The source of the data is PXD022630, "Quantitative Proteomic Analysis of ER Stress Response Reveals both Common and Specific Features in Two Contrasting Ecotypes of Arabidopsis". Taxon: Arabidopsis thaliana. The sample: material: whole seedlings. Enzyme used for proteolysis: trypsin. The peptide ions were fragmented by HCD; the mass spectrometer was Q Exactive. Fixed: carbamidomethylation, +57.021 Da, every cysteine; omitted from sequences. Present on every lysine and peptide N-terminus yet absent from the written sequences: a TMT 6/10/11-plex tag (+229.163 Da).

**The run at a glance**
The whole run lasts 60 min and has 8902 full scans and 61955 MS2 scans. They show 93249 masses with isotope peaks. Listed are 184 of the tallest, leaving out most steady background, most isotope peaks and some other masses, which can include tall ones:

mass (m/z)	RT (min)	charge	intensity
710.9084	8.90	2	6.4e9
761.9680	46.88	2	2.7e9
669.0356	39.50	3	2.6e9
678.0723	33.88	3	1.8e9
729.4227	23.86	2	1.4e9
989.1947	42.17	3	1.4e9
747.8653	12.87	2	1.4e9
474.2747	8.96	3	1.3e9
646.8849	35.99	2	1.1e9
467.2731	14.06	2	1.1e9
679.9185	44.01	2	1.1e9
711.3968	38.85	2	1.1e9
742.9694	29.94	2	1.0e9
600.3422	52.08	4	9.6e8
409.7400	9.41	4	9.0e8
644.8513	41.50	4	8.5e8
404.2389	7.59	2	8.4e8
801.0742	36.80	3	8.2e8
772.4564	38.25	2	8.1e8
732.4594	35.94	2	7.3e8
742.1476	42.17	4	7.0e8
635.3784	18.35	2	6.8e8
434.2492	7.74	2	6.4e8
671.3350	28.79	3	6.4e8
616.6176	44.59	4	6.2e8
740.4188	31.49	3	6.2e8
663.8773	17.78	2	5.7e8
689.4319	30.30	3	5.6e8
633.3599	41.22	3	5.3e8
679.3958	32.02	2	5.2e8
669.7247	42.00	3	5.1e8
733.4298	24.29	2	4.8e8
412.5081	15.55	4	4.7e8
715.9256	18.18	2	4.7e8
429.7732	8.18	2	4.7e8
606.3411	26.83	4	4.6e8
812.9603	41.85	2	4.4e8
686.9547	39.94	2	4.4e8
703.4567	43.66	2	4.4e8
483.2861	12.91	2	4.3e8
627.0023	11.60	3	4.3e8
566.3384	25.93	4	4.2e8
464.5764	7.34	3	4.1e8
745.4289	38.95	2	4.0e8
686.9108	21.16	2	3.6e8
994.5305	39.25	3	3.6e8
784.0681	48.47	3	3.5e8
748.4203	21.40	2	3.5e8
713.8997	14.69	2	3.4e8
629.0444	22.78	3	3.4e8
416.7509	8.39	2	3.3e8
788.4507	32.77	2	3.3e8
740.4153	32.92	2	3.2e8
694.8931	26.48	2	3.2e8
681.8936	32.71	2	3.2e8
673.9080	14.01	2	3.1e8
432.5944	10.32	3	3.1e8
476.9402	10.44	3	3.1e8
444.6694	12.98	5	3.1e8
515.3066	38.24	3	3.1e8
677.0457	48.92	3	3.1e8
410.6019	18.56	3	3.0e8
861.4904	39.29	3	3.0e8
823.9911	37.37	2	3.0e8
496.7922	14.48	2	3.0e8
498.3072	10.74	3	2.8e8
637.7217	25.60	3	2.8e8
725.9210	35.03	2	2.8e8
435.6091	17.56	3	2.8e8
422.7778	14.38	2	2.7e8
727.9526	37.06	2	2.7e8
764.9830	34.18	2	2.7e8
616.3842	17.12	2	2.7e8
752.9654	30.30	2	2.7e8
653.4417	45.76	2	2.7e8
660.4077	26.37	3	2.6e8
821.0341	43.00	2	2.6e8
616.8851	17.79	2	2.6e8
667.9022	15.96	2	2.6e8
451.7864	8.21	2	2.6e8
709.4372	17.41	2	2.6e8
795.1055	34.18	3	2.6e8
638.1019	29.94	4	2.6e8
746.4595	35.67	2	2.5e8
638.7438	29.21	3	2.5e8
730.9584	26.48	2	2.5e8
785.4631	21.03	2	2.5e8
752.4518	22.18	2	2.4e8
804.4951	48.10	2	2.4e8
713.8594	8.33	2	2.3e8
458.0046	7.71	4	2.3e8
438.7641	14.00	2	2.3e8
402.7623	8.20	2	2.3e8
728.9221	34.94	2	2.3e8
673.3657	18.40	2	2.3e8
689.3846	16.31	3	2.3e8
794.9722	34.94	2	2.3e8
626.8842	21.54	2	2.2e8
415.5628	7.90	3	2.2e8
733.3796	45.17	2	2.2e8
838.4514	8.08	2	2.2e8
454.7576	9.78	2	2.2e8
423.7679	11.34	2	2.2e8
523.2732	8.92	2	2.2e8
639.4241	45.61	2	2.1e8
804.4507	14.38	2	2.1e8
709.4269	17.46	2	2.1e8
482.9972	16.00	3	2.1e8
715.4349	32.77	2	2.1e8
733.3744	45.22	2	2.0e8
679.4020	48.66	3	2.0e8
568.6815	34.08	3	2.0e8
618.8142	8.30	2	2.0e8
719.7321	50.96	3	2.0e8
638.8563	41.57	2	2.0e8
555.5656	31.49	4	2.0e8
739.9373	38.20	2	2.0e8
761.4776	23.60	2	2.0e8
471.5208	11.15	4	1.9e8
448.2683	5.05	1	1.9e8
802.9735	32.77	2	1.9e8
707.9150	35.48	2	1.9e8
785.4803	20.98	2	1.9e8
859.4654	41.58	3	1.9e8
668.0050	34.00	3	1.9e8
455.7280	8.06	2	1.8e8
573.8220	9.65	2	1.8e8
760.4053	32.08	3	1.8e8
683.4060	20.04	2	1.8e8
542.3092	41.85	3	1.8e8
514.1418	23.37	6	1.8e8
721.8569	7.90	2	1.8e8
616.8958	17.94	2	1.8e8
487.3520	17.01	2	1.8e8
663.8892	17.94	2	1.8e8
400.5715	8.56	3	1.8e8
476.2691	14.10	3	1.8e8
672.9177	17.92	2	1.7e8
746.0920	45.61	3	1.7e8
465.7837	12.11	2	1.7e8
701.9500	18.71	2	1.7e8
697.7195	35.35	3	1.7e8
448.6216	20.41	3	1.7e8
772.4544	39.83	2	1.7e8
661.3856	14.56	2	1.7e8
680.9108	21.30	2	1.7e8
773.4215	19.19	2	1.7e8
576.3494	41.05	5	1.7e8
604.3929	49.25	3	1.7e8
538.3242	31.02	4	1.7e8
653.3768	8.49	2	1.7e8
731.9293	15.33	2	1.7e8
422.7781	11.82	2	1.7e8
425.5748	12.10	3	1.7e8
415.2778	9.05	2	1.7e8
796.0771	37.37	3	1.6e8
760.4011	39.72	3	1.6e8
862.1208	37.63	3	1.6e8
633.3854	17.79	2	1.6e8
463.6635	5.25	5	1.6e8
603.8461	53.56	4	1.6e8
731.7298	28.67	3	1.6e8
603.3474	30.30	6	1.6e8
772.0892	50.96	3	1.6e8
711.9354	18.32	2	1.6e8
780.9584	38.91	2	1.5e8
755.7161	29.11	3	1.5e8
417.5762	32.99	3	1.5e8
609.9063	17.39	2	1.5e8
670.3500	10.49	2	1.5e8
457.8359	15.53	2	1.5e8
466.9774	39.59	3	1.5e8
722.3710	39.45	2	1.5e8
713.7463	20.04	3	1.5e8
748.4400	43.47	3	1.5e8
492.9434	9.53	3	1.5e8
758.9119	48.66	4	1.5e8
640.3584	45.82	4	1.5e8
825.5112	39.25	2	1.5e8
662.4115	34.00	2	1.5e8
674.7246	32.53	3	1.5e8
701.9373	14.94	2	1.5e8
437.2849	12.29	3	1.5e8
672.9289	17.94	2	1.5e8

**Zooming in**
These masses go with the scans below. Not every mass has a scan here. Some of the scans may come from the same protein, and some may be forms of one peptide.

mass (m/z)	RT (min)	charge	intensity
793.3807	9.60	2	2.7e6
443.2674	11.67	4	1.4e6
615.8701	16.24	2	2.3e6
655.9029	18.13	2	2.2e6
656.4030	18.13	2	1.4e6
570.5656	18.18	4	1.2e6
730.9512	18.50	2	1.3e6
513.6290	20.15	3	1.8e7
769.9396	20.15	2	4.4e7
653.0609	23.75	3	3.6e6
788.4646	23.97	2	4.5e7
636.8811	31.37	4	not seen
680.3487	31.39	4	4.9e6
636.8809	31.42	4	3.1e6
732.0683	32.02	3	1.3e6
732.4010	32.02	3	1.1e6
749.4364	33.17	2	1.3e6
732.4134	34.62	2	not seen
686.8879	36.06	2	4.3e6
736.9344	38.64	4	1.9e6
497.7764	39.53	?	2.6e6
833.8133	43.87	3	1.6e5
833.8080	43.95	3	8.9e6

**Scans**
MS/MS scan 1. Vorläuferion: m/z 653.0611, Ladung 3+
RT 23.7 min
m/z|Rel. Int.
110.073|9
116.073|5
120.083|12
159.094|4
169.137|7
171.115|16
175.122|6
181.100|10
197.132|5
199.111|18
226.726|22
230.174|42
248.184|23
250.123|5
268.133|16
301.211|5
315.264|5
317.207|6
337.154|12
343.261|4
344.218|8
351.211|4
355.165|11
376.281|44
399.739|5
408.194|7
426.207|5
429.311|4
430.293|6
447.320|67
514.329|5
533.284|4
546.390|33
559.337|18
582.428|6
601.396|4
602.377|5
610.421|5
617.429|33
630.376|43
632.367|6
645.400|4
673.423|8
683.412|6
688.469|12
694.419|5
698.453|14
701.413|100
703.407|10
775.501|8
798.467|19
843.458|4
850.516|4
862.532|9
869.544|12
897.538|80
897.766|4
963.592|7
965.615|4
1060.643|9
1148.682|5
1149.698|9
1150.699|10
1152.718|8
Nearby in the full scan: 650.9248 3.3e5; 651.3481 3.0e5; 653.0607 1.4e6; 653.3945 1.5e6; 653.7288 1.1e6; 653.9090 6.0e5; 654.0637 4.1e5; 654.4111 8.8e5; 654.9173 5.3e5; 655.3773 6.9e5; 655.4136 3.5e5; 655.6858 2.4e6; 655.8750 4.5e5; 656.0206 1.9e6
Ion assignments: 376.281 is y1; 447.320 is y2; 546.390 is y3; 617.429 is y4; 688.469 is y5; 775.501 is y6; 862.532 is y7; 1060.643 is y9; 317.207 is b1; 430.293 is b2; 559.337 is b3; 630.376 is b4; 701.413 is b5; 798.467 is b6; 897.538 is b7; 429.311 is y2-H2O; 602.377 is a4; 673.423 is a5; 869.544 is a7; 169.137 is int(PV-CO); 171.115 is int(AV); 181.100 is int(PT-H2O); 197.132 is int(PV); 199.111 is int(PT); 230.174 is tag ion
Candidates, best first:
1. SIEAAPVPTSSAAVAK (prob. 99%)
Another precursor seems to contribute: NIGVGGFGK, charge 2, m/z 653.91; its peaks: 514.329 is b3; 694.419 is y5; 850.516 is y7; 963.592 is y8

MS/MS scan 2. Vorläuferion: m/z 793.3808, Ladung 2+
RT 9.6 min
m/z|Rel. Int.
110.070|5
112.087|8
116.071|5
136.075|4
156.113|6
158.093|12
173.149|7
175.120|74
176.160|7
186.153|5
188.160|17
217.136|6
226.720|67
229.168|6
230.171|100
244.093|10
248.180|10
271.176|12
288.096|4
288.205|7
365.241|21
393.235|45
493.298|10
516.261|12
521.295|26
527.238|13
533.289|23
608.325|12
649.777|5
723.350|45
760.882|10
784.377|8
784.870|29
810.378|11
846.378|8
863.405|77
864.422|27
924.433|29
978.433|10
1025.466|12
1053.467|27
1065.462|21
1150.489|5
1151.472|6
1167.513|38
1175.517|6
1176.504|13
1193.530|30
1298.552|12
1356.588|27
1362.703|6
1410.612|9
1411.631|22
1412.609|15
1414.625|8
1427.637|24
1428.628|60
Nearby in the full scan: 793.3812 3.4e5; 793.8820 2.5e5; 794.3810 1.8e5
Ion assignments: 175.120 is y1; 288.205 is y2; 533.289 is y4; 863.405 is y7; 978.433 is y8; 1065.462 is y9; 1193.530 is y10; 393.235 is b1; 521.295 is b2; 608.325 is b3; 723.350 is b4; 810.378 is b5; 924.433 is b6; 1053.467 is b7; 1167.513 is b8; 1298.552 is b9; 1411.631 is b10; 158.093 is y1-NH3; 271.176 is y2-NH3; 516.261 is y4-NH3; 846.378 is y7-NH3; 1175.517 is y10-H2O; 1176.504 is y10-NH3; 1150.489 is b8-NH3; 365.241 is a1; 493.298 is a2; 1025.466 is a7; 784.377 is p-H2O++; 784.870 is p-NH3++; 244.093 is int(NE); 112.087 is imm(R-NH3); 136.075 is imm(Y); 230.171 is tag ion; 864.422 is y7 isotope
Candidates, best first:
1. YQSDSNENMIR (prob. 90%)

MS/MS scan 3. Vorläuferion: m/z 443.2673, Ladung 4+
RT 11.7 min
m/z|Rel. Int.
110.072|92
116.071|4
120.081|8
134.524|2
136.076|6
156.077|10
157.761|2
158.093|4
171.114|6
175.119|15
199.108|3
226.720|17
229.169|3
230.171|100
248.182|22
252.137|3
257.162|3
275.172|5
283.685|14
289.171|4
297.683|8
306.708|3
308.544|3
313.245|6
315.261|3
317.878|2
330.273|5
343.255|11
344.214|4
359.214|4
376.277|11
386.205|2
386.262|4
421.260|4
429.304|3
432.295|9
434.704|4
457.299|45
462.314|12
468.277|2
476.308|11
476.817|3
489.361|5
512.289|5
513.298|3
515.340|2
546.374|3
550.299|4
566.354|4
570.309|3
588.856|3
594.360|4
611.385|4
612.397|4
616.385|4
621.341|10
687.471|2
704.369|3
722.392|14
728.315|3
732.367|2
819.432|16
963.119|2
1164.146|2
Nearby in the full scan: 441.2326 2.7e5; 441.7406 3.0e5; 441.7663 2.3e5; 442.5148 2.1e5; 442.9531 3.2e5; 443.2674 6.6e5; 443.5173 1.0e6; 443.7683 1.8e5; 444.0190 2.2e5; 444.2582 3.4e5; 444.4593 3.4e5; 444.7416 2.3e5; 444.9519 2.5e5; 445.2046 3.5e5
Ion assignments: 175.119 is y1; 421.260 is y3; 550.299 is y4; 621.341 is y5; 722.392 is y6; 819.432 is y7; 588.856 is y8++; 343.255 is b1; 457.299 is b2; 594.360 is b3; 297.683 is b3++; 476.308 is b4++; 317.878 is b4+++; 158.093 is y1-NH3; 257.162 is y2-NH3; 704.369 is y6-H2O; 289.171 is b3-NH3++; 315.261 is a1; 429.304 is a2; 566.354 is a3; 171.114 is int(PT-CO); 199.108 is int(PT); 110.072 is imm(H); 120.081 is imm(F); 230.171 is tag ion; 476.817 is b4++ isotope
Candidates, best first:
1. LNHKPTAEFVR (prob. 90%)

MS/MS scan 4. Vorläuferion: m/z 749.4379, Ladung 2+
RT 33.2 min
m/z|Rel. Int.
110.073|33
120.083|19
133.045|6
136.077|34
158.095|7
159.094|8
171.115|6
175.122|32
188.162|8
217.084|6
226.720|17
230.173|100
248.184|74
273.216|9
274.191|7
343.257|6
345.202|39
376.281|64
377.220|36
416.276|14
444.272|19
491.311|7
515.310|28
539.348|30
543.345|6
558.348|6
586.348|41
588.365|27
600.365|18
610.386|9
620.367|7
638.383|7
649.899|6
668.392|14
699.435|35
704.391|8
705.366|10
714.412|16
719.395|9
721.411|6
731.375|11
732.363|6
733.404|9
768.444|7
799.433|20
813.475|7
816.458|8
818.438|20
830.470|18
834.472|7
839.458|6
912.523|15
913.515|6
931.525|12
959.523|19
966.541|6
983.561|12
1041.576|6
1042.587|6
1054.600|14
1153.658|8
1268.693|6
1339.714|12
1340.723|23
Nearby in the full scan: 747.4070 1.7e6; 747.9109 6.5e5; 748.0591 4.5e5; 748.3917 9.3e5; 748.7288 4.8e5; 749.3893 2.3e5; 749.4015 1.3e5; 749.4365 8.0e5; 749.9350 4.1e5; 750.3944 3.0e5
Ion assignments: 376.281 is y1; 539.348 is y2; 668.392 is y3; 799.433 is y4; 912.523 is y5; 983.561 is y6; 1054.600 is y7; 1153.658 is y8; 345.202 is b1; 444.272 is b2; 515.310 is b3; 586.348 is b4; 699.435 is b5; 830.470 is b6; 959.523 is b7; 416.276 is a2; 558.348 is a4; 931.525 is a7; 136.077 is imm(Y); 230.173 is tag ion; 913.515 is y5 isotope
Candidates, best first:
1. DVAALMEYK (prob. 99%)
Another precursor seems to contribute: ALADGGVTDEVM(+15.99)AEFDK, charge 3, m/z 748.06; its peaks: 491.311 is y2; 600.365 is b4; 638.383 is y3; 714.412 is b6; 813.475 is b7

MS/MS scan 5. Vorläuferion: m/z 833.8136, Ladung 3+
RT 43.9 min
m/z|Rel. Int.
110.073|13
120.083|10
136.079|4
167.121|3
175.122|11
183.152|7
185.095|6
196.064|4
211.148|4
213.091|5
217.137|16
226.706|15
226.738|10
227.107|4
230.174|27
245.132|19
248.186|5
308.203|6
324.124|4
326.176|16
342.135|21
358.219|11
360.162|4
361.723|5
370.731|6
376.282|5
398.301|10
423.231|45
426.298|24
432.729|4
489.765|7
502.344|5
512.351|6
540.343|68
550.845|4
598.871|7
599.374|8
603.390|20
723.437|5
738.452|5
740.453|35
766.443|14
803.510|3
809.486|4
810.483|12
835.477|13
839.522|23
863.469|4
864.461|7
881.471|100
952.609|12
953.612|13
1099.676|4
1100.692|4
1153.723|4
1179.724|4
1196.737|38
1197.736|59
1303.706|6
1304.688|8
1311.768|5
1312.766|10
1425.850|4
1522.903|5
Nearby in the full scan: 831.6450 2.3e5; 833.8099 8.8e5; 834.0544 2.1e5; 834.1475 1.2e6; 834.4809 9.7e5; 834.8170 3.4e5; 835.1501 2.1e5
Ion assignments: 175.122 is y1; 502.344 is y4; 603.390 is y5; 740.453 is y6; 370.731 is y6++; 839.522 is y7; 952.609 is y8; 1099.676 is y9; 1196.737 is y10; 598.871 is y10++; 1311.768 is y11; 426.298 is b2; 540.343 is b3; 766.443 is b5; 881.471 is b6; 1303.706 is b10; 361.723 is y6-H2O++; 398.301 is a2; 512.351 is a3; 738.452 is a5; 183.152 is int(PL-CO); 185.095 is int(DP-CO); 211.148 is int(PL); 213.091 is int(DP); 217.137 is int(PF-CO); 227.107 is int(PE); 245.132 is int(PF); 308.203 is int(PPL); 324.124 is int(PED-H2O); 326.176 is int(PLD); 342.135 is int(PED); 358.219 is int(PFL); 360.162 is int(DPF); 423.231 is int(DPPL); 110.073 is imm(H); 120.083 is imm(F); 230.174 is tag ion; 599.374 is y10++ isotope; 953.612 is y8 isotope; 1100.692 is y9 isotope; 1304.688 is b10 isotope
Candidates, best first:
1. PVNPEDPPLDPFLVHTLTIR (prob. 99%)

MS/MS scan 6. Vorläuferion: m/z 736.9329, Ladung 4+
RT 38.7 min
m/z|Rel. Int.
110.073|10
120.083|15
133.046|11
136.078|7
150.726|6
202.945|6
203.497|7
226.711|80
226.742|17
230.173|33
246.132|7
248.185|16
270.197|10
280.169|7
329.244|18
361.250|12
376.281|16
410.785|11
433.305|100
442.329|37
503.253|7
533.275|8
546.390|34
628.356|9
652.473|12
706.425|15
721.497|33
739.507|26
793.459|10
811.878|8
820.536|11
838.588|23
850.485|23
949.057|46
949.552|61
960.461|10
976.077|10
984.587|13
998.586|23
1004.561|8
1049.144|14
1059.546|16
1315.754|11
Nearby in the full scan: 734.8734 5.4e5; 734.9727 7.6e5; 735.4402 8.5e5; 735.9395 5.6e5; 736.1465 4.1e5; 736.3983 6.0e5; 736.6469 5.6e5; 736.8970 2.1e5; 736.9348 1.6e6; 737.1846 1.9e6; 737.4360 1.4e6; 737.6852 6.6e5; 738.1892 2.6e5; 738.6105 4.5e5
Ion assignments: 376.281 is y1; 433.305 is y2; 546.390 is y3; 706.425 is y4; 793.459 is y5; 850.485 is y6; 949.552 is y7; 329.244 is b1; 442.329 is b2; 652.473 is b4; 739.507 is b5; 838.588 is b6; 949.057 is b14++; 998.586 is b15++; 721.497 is b5-H2O; 133.046 is imm(C(cam)); 230.173 is tag ion
Candidates, best first:
1. VLPISVVGGDKDEEVVGSCLGK (prob. 99%)

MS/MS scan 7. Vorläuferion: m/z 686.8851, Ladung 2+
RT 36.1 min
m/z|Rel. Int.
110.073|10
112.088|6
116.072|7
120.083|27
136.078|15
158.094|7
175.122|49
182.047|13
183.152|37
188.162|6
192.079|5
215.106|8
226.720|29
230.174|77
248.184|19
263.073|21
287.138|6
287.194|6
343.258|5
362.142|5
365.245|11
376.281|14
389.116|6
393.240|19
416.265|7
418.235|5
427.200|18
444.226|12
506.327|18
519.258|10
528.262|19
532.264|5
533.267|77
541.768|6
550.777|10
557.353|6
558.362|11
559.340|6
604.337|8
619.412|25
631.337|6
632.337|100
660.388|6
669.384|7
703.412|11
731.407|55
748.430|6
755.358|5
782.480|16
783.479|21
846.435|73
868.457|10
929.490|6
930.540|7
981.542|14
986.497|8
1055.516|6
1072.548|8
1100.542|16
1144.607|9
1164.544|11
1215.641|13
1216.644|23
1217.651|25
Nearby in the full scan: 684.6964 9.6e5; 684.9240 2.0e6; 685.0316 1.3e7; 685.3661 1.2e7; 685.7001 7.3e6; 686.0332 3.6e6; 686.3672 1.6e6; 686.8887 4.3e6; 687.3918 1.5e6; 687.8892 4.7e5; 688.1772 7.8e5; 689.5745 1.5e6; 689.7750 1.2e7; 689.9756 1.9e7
Ion assignments: 175.122 is y1; 444.226 is y4; 393.240 is b1; 506.327 is b2; 619.412 is b3; 782.480 is b4; 158.094 is y1-NH3; 427.200 is y4-NH3; 365.245 is a1; 112.088 is imm(R-NH3); 120.083 is imm(F); 136.078 is imm(Y); 230.174 is tag ion
Candidates, best first:
1. YLLYFPGDR (prob. 99%)

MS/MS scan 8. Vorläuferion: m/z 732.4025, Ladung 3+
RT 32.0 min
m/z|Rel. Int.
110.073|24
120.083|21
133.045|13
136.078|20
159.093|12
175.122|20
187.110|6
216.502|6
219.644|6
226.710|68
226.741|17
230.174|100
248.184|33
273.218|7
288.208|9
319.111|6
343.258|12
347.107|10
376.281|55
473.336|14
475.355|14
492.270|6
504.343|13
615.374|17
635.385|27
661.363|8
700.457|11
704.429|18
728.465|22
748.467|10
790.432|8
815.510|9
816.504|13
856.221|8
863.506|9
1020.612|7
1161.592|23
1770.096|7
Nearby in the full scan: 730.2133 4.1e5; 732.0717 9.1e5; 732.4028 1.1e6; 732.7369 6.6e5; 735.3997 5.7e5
Ion assignments: 376.281 is y1; 475.355 is y2; 635.385 is y3; 748.467 is y4; 863.506 is y5; 790.432 is y12++; 343.258 is b1; 615.374 is b4; 728.465 is b5; 815.510 is b6; 1161.592 is b9; 700.457 is a5; 319.111 is int(SCA); 347.107 is int(CAD); 133.045 is imm(C(cam)); 230.174 is tag ion; 816.504 is b6 isotope
Candidates, best first:
1. ISQGISCADVADICVK with an M+1 precursor (prob. 99%)

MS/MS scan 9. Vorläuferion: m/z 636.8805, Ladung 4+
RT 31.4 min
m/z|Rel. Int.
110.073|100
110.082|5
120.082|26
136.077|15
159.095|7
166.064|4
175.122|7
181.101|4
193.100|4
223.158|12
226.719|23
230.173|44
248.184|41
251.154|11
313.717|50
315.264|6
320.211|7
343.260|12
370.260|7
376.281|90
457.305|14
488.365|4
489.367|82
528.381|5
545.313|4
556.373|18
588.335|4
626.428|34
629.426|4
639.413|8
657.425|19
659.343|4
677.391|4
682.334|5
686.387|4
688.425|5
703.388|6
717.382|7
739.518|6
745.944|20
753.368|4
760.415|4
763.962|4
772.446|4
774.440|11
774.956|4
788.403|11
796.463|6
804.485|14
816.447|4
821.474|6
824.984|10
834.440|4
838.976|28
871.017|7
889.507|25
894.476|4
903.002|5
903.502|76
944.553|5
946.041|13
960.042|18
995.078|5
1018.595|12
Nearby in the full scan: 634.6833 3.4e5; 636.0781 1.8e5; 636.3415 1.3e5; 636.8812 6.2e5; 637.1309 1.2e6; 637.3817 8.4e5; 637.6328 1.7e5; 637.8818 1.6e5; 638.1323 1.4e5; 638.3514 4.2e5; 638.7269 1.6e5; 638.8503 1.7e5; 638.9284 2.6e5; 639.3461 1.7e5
Ion assignments: 376.281 is y1; 489.367 is y2; 626.428 is y3; 313.717 is y3++; 739.518 is y4; 370.260 is y4++; 763.962 is y9++; 821.474 is y10++; 871.017 is y11++; 944.553 is y12++; 995.078 is y13++; 343.260 is b1; 457.305 is b2; 556.373 is b3; 657.425 is b4; 804.485 is b5; 1018.595 is b7; 688.425 is b8++; 745.944 is b9++; 838.976 is b11++; 903.502 is b12++; 960.042 is b13++; 639.413 is b4-H2O; 315.264 is a1; 528.381 is a3; 629.426 is a4; 223.158 is int(IH-CO); 251.154 is int(IH); 588.335 is int(DKD); 110.073 is imm(H); 120.082 is imm(F); 230.173 is tag ion
Candidates, best first:
1. INVTFVDKDGEEIHIK (prob. 99%)

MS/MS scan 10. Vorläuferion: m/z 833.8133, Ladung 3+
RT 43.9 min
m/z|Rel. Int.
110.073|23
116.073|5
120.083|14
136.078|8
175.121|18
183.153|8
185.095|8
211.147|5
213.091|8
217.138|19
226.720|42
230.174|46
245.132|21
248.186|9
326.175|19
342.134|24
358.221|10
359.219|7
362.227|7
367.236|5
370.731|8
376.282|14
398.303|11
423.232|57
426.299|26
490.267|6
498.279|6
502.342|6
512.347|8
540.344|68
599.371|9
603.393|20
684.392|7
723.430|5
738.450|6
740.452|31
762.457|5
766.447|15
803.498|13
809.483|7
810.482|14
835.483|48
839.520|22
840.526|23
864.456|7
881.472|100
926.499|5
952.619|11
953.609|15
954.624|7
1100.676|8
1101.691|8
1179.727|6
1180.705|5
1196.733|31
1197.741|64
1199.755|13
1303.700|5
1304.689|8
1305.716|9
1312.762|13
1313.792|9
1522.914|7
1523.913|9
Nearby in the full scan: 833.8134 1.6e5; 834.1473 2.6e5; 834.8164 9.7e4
Same precursor as scan 5 and at about the same time. Shared peaks include scan 5's y1, y4, y5, y6, y6++, y7, y8 and y10.
Ion assignments: 175.121 is y1; 502.342 is y4; 603.393 is y5; 740.452 is y6; 370.731 is y6++; 839.520 is y7; 952.619 is y8; 1196.733 is y10; 426.299 is b2; 540.344 is b3; 766.447 is b5; 881.472 is b6; 1303.700 is b10; 723.430 is y6-NH3; 1179.727 is y10-NH3; 864.456 is b6-NH3; 398.303 is a2; 512.347 is a3; 738.450 is a5; 183.153 is int(PL-CO); 185.095 is int(DP-CO); 211.147 is int(PL); 213.091 is int(DP); 217.138 is int(PF-CO); 245.132 is int(PF); 326.175 is int(PLD); 342.134 is int(PED); 358.221 is int(PFL); 423.232 is int(DPPL); 110.073 is imm(H); 120.083 is imm(F); 230.174 is tag ion; 840.526 is y7 isotope; 1304.689 is b10 isotope
Candidates, best first:
1. PVNPEDPPLDPFLVHTLTIR (prob. 99%)

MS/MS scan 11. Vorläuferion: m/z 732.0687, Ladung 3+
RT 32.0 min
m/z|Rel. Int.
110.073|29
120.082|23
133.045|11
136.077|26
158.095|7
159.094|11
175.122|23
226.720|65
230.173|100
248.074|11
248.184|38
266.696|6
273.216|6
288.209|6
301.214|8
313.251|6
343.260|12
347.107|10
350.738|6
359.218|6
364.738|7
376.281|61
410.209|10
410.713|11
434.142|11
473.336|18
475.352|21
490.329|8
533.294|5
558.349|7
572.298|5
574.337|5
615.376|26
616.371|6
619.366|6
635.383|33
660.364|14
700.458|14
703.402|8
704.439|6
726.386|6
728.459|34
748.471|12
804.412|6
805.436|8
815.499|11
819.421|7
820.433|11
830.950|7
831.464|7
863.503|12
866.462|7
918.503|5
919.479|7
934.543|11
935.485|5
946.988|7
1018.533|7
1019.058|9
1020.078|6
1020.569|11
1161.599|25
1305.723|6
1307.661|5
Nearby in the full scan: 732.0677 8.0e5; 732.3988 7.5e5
Ion assignments: 376.281 is y1; 475.352 is y2; 635.383 is y3; 748.471 is y4; 863.503 is y5; 934.543 is y6; 343.260 is b1; 558.349 is b3; 615.376 is b4; 728.459 is b5; 815.499 is b6; 1161.599 is b9; 700.458 is a5; 726.386 is p-NH3+++; 347.107 is int(CAD); 434.142 is int(SCAD); 133.045 is imm(C(cam)); 230.173 is tag ion; 616.371 is b4 isotope
Candidates, best first:
1. ISQGISCADVADICVK (prob. 99%)

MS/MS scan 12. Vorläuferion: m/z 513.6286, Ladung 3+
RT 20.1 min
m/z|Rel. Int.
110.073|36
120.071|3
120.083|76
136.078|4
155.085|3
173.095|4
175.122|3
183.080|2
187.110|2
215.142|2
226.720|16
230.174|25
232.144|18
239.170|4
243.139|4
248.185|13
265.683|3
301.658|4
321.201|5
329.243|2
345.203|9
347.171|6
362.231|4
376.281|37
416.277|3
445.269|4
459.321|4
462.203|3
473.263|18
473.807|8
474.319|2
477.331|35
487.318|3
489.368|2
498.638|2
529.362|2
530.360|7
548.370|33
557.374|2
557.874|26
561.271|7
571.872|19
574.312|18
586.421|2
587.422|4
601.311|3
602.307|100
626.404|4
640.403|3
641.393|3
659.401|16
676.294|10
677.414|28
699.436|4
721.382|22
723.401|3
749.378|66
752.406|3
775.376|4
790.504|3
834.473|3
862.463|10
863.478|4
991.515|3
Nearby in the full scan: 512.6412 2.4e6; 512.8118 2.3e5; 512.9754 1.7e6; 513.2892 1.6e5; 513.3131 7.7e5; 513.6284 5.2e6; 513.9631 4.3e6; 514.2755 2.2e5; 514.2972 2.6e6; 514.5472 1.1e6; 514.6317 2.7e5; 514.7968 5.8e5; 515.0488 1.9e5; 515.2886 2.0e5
Ion assignments: 376.281 is y1; 477.331 is y2; 239.170 is y2++; 548.370 is y3; 677.414 is y4; 790.504 is y5; 345.203 is b1; 473.263 is b2; 602.307 is b3; 749.378 is b4; 862.463 is b5; 991.515 is b6; 459.321 is y2-H2O; 530.360 is y3-H2O; 265.683 is y3-H2O++; 659.401 is y4-H2O; 445.269 is a2; 574.312 is a3; 721.382 is a4; 834.473 is a5; 155.085 is int(AT-H2O); 173.095 is int(AT); 215.142 is int(IE-CO); 243.139 is int(IE); 120.083 is imm(F); 230.174 is tag ion; 863.478 is b5 isotope
Candidates, best first:
1. DQEFIEATK (prob. 99%)

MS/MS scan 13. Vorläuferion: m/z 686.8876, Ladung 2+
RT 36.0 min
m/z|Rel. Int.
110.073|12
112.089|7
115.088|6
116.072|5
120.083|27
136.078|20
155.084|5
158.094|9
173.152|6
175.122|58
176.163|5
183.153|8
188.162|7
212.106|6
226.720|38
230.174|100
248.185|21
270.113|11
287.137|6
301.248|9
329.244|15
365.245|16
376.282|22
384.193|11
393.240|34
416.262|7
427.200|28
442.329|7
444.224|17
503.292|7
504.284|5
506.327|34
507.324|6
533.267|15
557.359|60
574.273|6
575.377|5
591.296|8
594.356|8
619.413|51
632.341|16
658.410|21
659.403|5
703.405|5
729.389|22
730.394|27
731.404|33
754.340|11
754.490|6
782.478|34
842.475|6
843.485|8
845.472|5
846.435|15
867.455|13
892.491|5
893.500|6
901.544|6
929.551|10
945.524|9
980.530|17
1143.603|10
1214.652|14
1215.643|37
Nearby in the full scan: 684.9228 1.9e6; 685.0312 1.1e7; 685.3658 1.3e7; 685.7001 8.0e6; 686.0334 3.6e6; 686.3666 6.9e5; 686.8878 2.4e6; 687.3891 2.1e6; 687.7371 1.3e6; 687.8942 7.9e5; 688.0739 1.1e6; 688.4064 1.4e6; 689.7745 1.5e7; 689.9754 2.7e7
Same precursor as scan 7 and at about the same time. The peaks in common include scan 7's b1, b2, b3, b4, y1 and y4.
Ion assignments: 175.122 is y1; 444.224 is y4; 591.296 is y5; 867.455 is y7; 980.530 is y8; 393.240 is b1; 506.327 is b2; 619.413 is b3; 782.478 is b4; 929.551 is b5; 158.094 is y1-NH3; 427.200 is y4-NH3; 574.273 is y5-NH3; 365.245 is a1; 754.490 is a4; 901.544 is a5; 270.113 is int(PGD); 112.089 is imm(R-NH3); 120.083 is imm(F); 136.078 is imm(Y); 230.174 is tag ion; 507.324 is b2 isotope
Candidates, best first:
1. YLLYFPGDR (prob. 99%)

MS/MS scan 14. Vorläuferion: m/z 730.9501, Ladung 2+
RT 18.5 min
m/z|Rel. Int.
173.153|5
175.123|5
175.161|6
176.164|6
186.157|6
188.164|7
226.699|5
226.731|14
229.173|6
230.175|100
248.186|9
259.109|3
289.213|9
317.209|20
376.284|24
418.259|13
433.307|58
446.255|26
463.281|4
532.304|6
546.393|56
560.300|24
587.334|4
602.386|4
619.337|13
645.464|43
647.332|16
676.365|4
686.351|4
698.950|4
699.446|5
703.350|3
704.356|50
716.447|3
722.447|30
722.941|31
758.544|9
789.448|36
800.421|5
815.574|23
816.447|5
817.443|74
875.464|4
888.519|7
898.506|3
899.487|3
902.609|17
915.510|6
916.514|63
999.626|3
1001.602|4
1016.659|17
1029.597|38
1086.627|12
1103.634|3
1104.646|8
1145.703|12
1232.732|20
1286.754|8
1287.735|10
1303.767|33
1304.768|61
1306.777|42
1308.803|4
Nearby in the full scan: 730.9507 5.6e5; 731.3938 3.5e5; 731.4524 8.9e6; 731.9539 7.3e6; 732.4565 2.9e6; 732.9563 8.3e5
Ion assignments: 376.284 is y1; 433.307 is y2; 546.393 is y3; 645.464 is y4; 758.544 is y5; 815.574 is y6; 902.609 is y7; 1016.659 is y8; 317.209 is b1; 816.447 is b6; 999.626 is y8-NH3; 686.351 is b5-NH3; 898.506 is b7-NH3; 289.213 is a1; 722.447 is p-NH3++; 259.109 is int(NSG); 230.175 is tag ion; 722.941 is p-NH3++ isotope
Candidates, best first:
1. SQNSGLVLGK (prob. 99%)

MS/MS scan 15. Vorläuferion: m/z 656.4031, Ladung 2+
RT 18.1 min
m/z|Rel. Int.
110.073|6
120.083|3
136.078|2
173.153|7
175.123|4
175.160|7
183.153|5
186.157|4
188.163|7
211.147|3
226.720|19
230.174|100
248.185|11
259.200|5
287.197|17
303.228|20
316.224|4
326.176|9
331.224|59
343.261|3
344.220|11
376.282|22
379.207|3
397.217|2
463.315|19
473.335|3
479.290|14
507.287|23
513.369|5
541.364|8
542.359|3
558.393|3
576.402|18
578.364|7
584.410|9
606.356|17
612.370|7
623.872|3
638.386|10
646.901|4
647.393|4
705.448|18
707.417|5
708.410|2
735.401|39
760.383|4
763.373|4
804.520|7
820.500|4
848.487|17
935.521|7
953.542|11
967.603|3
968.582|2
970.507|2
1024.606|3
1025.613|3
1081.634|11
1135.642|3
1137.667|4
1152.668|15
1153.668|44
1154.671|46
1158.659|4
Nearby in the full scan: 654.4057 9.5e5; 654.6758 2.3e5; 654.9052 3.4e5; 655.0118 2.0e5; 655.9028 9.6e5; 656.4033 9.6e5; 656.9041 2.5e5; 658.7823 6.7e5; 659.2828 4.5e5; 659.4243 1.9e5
Ion assignments: 376.282 is y1; 463.315 is y2; 576.402 is y3; 705.448 is y4; 804.520 is y5; 1024.606 is y7; 287.197 is b1; 344.220 is b2; 507.287 is b3; 606.356 is b4; 735.401 is b5; 848.487 is b6; 935.521 is b7; 558.393 is y3-H2O; 259.200 is a1; 316.224 is a2; 479.290 is a3; 578.364 is a4; 820.500 is a6; 646.901 is p-H2O++; 647.393 is p-NH3++; 136.078 is imm(Y); 230.174 is tag ion; 1025.613 is y7 isotope
Candidates, best first:
1. GGYVELSK with an M+1 precursor (prob. 99%)

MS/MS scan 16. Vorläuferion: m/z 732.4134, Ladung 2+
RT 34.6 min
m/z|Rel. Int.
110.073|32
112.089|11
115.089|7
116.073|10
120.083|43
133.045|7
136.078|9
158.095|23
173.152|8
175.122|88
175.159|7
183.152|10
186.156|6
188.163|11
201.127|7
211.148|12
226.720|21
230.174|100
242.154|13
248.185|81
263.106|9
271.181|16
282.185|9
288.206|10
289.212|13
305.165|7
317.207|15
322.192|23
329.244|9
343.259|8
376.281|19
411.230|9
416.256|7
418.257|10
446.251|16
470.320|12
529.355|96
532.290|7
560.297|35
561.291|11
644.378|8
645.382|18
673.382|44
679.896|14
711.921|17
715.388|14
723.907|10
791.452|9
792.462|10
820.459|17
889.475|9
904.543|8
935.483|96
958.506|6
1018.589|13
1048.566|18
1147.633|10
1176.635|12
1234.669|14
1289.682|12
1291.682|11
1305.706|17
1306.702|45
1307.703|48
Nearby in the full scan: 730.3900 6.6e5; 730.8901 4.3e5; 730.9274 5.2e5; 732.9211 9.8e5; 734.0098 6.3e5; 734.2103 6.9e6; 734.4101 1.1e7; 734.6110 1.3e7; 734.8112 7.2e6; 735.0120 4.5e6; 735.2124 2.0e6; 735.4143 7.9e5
Ion assignments: 175.122 is y1; 288.206 is y2; 529.355 is y4; 644.378 is y5; 791.452 is y6; 904.543 is y7; 1018.589 is y8; 1147.633 is y9; 317.207 is b1; 446.251 is b2; 560.297 is b3; 673.382 is b4; 820.459 is b5; 935.483 is b6; 1048.566 is b7; 1176.635 is b8; 158.095 is y1-NH3; 271.181 is y2-NH3; 289.212 is a1; 418.257 is a2; 645.382 is a4; 792.462 is a5; 723.907 is p-NH3++; 242.154 is int(LQ); 263.106 is int(FD); 112.089 is imm(R-NH3); 120.083 is imm(F); 230.174 is tag ion; 561.291 is b3 isotope
Candidates, best first:
1. SENLFDLQLR (prob. 99%)

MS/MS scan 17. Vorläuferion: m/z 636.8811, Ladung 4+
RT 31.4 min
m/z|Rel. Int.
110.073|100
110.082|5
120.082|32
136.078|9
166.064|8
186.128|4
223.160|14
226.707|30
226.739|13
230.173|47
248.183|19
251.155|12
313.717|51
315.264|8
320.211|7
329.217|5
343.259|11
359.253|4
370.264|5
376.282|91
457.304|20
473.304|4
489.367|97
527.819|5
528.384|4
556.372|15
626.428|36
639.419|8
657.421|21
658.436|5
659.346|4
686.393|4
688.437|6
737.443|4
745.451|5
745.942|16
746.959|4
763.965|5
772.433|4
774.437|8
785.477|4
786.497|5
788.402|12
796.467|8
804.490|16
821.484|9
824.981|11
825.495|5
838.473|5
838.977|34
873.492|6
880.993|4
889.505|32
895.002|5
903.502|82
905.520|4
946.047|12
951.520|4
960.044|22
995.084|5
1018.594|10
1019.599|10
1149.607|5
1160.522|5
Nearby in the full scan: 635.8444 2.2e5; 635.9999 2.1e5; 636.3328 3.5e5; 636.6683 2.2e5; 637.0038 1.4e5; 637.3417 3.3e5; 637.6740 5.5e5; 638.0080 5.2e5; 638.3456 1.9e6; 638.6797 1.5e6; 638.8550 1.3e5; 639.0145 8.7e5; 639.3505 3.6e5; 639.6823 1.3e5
The same precursor as scan 9 and at about the same time. Shared peaks include scan 9's y1, y2, y3, y3++, y4++, y9++, y10++ and y13++.
Ion assignments: 376.282 is y1; 489.367 is y2; 626.428 is y3; 313.717 is y3++; 370.264 is y4++; 527.819 is y7++; 763.965 is y9++; 821.484 is y10++; 995.084 is y13++; 343.259 is b1; 457.304 is b2; 556.372 is b3; 657.421 is b4; 804.490 is b5; 1018.594 is b7; 688.437 is b8++; 745.942 is b9++; 838.977 is b11++; 903.502 is b12++; 960.044 is b13++; 359.253 is y1-NH3; 639.419 is b4-H2O; 786.497 is b5-H2O; 737.443 is b9-NH3++; 895.002 is b12-NH3++; 951.520 is b13-NH3++; 315.264 is a1; 528.384 is a3; 223.160 is int(IH-CO); 251.155 is int(IH); 473.304 is int(DK); 110.073 is imm(H); 120.082 is imm(F); 230.173 is tag ion; 658.436 is b4 isotope; 1019.599 is b7 isotope
Candidates, best first:
1. INVTFVDKDGEEIHIK (prob. 99%)

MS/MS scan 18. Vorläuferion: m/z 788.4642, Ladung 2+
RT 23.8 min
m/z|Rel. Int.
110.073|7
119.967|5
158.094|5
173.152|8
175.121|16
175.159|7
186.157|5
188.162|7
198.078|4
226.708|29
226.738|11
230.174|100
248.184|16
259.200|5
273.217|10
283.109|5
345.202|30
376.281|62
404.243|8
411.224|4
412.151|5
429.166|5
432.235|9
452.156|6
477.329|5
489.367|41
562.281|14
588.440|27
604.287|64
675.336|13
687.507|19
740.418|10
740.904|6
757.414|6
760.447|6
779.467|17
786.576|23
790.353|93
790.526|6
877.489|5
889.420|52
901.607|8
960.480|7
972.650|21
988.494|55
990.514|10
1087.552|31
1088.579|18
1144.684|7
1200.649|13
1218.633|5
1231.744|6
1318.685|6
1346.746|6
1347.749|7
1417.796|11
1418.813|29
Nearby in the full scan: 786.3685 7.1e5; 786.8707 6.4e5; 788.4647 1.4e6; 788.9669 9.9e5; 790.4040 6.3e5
Ion assignments: 376.281 is y1; 489.367 is y2; 588.440 is y3; 687.507 is y4; 786.576 is y5; 901.607 is y6; 972.650 is y7; 1144.684 is y9; 345.202 is b1; 432.235 is b2; 604.287 is b4; 790.353 is b6; 889.420 is b7; 988.494 is b8; 1200.649 is b10; 404.243 is a2; 779.467 is p-H2O++; 230.174 is tag ion
Candidates, best first:
1. DSGDADVVVLK (prob. 99%)

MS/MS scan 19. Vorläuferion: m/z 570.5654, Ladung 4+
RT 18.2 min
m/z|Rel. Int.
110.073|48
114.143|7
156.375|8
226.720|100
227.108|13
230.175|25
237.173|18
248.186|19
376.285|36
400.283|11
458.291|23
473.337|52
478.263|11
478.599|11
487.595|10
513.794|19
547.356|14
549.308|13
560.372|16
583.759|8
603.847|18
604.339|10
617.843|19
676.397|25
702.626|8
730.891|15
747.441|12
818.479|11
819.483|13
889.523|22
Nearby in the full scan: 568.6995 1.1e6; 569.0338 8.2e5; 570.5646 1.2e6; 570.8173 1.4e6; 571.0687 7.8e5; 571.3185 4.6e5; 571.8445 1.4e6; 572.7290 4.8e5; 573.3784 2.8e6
Ion assignments: 376.285 is y1; 473.337 is y2; 237.173 is y2++; 560.372 is y3; 819.483 is y5; 400.283 is b2; 547.356 is b3; 676.397 is b4; 747.441 is b5; 818.479 is b6; 889.523 is b7; 513.794 is b8++; 549.308 is b9++; 617.843 is b10++; 730.891 is b12++; 487.595 is b12+++; 227.108 is int(PE); 110.073 is imm(H); 230.175 is tag ion
Candidates, best first:
1. AVFEAAAHAHPEMQSPK (prob. 99%)

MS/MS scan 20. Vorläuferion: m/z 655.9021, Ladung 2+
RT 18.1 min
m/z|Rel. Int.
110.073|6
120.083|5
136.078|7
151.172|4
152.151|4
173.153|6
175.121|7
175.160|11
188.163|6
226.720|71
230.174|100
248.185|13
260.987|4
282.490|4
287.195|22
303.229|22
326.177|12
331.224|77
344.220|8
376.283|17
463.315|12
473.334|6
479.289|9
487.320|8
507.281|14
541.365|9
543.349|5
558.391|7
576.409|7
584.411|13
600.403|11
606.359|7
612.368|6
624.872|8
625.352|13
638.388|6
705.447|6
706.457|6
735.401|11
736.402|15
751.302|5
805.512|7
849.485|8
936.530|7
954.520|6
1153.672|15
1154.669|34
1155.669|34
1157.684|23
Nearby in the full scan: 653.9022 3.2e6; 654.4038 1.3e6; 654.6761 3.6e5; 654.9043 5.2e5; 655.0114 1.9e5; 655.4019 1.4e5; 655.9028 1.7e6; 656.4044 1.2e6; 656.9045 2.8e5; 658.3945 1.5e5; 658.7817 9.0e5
Ion assignments: 376.283 is y1; 463.315 is y2; 576.409 is y3; 705.447 is y4; 287.195 is b1; 344.220 is b2; 507.281 is b3; 606.359 is b4; 735.401 is b5; 558.391 is y3-H2O; 479.289 is a3; 136.078 is imm(Y); 230.174 is tag ion
Candidates, best first:
1. GGYVELSK (prob. 99%)

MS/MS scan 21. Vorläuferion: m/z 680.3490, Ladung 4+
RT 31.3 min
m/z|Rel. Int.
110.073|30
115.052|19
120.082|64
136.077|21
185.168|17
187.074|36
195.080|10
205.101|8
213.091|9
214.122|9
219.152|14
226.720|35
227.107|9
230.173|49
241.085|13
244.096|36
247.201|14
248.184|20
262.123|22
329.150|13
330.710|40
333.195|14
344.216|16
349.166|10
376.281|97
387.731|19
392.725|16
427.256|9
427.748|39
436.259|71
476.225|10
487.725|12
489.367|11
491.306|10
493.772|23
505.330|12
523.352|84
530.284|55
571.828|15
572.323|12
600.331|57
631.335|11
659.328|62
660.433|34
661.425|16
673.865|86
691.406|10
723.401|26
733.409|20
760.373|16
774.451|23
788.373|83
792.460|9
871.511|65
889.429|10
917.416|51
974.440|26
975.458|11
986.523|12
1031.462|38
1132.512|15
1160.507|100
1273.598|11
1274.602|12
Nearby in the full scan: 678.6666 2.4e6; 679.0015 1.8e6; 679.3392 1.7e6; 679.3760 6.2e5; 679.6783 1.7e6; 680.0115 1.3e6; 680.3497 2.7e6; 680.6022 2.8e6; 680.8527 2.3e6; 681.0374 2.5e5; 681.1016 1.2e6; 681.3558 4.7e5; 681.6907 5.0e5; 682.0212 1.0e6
Ion assignments: 376.281 is y1; 523.352 is y2; 330.710 is y3++; 774.451 is y4; 387.731 is y4++; 871.511 is y5; 436.259 is y5++; 493.772 is y6++; 600.331 is y9++; 673.865 is y10++; 723.401 is y11++; 344.216 is b1; 530.284 is b3; 659.328 is b4; 788.373 is b5; 917.416 is b6; 974.440 is b7; 1031.462 is b8; 1160.507 is b9; 1273.598 is b10; 427.748 is y5-NH3++; 631.335 is a4; 760.373 is a5; 889.429 is a6; 1132.512 is a9; 115.052 is int(GG); 187.074 is int(AD); 205.101 is int(FG); 213.091 is int(DP); 214.122 is int(GGV); 244.096 is int(EGG); 262.123 is int(FGG); 329.150 is int(GGVD); 349.166 is int(PNH); 110.073 is imm(H); 120.082 is imm(F); 230.173 is tag ion; 975.458 is b7 isotope; 1274.602 is b10 isotope
Candidates, best first:
1. NADEEEGGELVFGGVDPNHFK (prob. 99%)

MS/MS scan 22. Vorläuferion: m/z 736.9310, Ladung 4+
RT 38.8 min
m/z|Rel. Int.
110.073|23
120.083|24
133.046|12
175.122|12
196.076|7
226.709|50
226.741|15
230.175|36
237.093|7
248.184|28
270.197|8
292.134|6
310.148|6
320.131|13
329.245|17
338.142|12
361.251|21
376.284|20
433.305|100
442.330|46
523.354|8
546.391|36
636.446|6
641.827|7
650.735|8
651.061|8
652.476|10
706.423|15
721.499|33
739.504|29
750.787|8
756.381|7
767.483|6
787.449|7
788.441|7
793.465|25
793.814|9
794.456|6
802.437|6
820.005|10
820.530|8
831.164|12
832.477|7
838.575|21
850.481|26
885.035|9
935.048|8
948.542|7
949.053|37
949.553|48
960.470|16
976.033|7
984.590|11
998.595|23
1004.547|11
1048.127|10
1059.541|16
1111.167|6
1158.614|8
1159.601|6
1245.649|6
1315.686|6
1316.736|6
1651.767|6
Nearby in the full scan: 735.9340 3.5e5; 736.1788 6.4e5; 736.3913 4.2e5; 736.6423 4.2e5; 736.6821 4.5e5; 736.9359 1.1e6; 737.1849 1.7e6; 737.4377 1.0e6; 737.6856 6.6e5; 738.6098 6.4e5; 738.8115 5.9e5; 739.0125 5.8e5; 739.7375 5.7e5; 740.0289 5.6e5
The same precursor as scan 6 and at about the same time. The peaks in common include scan 6's b15++, y1, y2, y3, y4, y5, y6 and y7.
Ion assignments: 376.284 is y1; 433.305 is y2; 546.391 is y3; 706.423 is y4; 793.465 is y5; 850.481 is y6; 949.553 is y7; 976.033 is y14++; 1004.547 is y15++; 329.245 is b1; 442.330 is b2; 652.476 is b4; 739.504 is b5; 838.575 is b6; 820.005 is b12++; 949.053 is b14++; 998.595 is b15++; 1048.127 is b16++; 832.477 is y6-H2O; 721.499 is b5-H2O; 133.046 is imm(C(cam)); 230.175 is tag ion; 794.456 is y5 isotope
Candidates, best first:
1. VLPISVVGGDKDEEVVGSCLGK (prob. 99%)

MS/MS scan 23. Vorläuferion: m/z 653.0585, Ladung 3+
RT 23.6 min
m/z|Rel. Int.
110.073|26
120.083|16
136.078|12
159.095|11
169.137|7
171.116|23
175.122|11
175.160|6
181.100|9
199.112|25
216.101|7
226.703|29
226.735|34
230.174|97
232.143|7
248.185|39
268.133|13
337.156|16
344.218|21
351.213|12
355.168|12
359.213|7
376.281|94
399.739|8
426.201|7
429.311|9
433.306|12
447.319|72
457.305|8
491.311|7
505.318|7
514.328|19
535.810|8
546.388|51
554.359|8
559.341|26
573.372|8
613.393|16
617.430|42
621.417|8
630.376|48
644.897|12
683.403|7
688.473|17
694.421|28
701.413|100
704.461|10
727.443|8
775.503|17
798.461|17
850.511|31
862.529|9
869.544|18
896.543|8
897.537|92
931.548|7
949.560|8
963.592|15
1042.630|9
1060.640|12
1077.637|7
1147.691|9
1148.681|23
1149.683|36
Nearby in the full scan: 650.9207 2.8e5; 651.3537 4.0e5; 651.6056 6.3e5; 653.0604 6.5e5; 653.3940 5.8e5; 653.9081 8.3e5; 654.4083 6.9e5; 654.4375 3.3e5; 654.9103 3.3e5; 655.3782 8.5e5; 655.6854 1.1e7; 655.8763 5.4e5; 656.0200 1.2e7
Same precursor as scan 1 and at about the same time. The peaks in common include that scan's y1, y2, y3, y4, y5, y6, y7 and y9.
Ion assignments: 376.281 is y1; 447.319 is y2; 546.388 is y3; 617.430 is y4; 688.473 is y5; 775.503 is y6; 862.529 is y7; 963.592 is y8; 1060.640 is y9; 559.341 is b3; 630.376 is b4; 701.413 is b5; 798.461 is b6; 897.537 is b7; 429.311 is y2-H2O; 1042.630 is y9-H2O; 683.403 is b5-H2O; 1077.637 is b9-H2O; 869.544 is a7; 171.116 is int(AV); 181.100 is int(PT-H2O); 199.112 is int(PT); 230.174 is tag ion
Candidates, best first:
1. SIEAAPVPTSSAAVAK (prob. 99%)
Another precursor seems to contribute: NIGVGGFGK, charge 2, m/z 653.91; its peaks: 433.306 is y2; 457.305 is b2; 514.328 is b3; 613.393 is b4; 694.421 is y5; 727.443 is b6; 850.511 is y7

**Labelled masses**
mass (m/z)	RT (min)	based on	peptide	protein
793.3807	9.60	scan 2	YQSDSNENMIR	At5g16590
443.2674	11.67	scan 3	LNHKPTAEFVR	Tubulin--tyrosine ligase-like protein 12 SET-like domain-containing protein (A0A178WAJ1)
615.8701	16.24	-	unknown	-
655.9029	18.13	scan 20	GGYVELSK	HCF173
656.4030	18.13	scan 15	GGYVELSK with an M+1 precursor	HCF173
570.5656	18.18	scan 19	AVFEAAAHAHPEMQSPK	Tubulin--tyrosine ligase-like protein 12 SET-like domain-containing protein (A0A178WAJ1)
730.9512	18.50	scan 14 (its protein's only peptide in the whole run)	SQNSGLVLGK	MAM1 (or a close relative) (rests on one peptide)
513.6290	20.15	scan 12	DQEFIEATK	APA1
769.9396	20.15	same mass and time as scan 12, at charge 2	DQEFIEATK	APA1
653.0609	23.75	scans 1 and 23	SIEAAPVPTSSAAVAK	At5g16590
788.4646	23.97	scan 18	DSGDADVVVLK	APA1
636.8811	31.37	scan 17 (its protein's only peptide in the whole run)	INVTFVDKDGEEIHIK	MFDX2 (rests on one peptide)
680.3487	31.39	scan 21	NADEEEGGELVFGGVDPNHFK	APA1
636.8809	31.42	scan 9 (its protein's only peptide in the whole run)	INVTFVDKDGEEIHIK	MFDX2 (rests on one peptide)
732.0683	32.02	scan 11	ISQGISCADVADICVK	HCF173
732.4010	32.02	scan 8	ISQGISCADVADICVK with an M+1 precursor	HCF173
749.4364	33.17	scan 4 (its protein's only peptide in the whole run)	DVAALMEYK	At5g08100 (rests on one peptide)
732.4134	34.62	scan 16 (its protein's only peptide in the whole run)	SENLFDLQLR	TMK4 (rests on one peptide)
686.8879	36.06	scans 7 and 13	YLLYFPGDR	hypothetical protein (A0A7G2E0N8)
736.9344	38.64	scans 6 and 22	VLPISVVGGDKDEEVVGSCLGK	hypothetical protein (A0A7G2E0N8)
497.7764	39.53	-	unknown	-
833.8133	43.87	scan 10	PVNPEDPPLDPFLVHTLTIR	HCF173
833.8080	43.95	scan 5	PVNPEDPPLDPFLVHTLTIR	HCF173

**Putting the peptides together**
- Scans 1, 2 and 23: 2 peptides of Probable inactive receptor kinase At5g16590 (At5g16590, Q9FMD7). These scans cover residues 282-297 and 574-584 of its 625 residues.
- Scans 3 and 19: 2 peptides of Tubulin--tyrosine ligase-like protein 12 SET-like domain-containing protein (AXX17_At1g72130, A0A178WAJ1). These scans cover residues 739-749 and 772-788 of its 857 residues.
- Scans 5, 8, 10, 11, 15 and 20: 3 peptides of Protein HIGH CHLOROPHYLL FLUORESCENCE PHENOTYPE 173, chloroplastic (HCF173, Q8W4D6). These scans cover residues 336-343, 410-429 and 531-546 of its 598 residues.
- Scans 6, 7, 13 and 22: 2 peptides of hypothetical protein (AT9943_LOCUS3133, A0A7G2E0N8). These scans cover residues 82-103 and 168-176 of its 599 residues.
- Scans 12, 18 and 21: 3 peptides of Aspartic proteinase A1 (APA1, O65390). These scans cover residues 65-75, 167-175 and 227-247 of its 506 residues.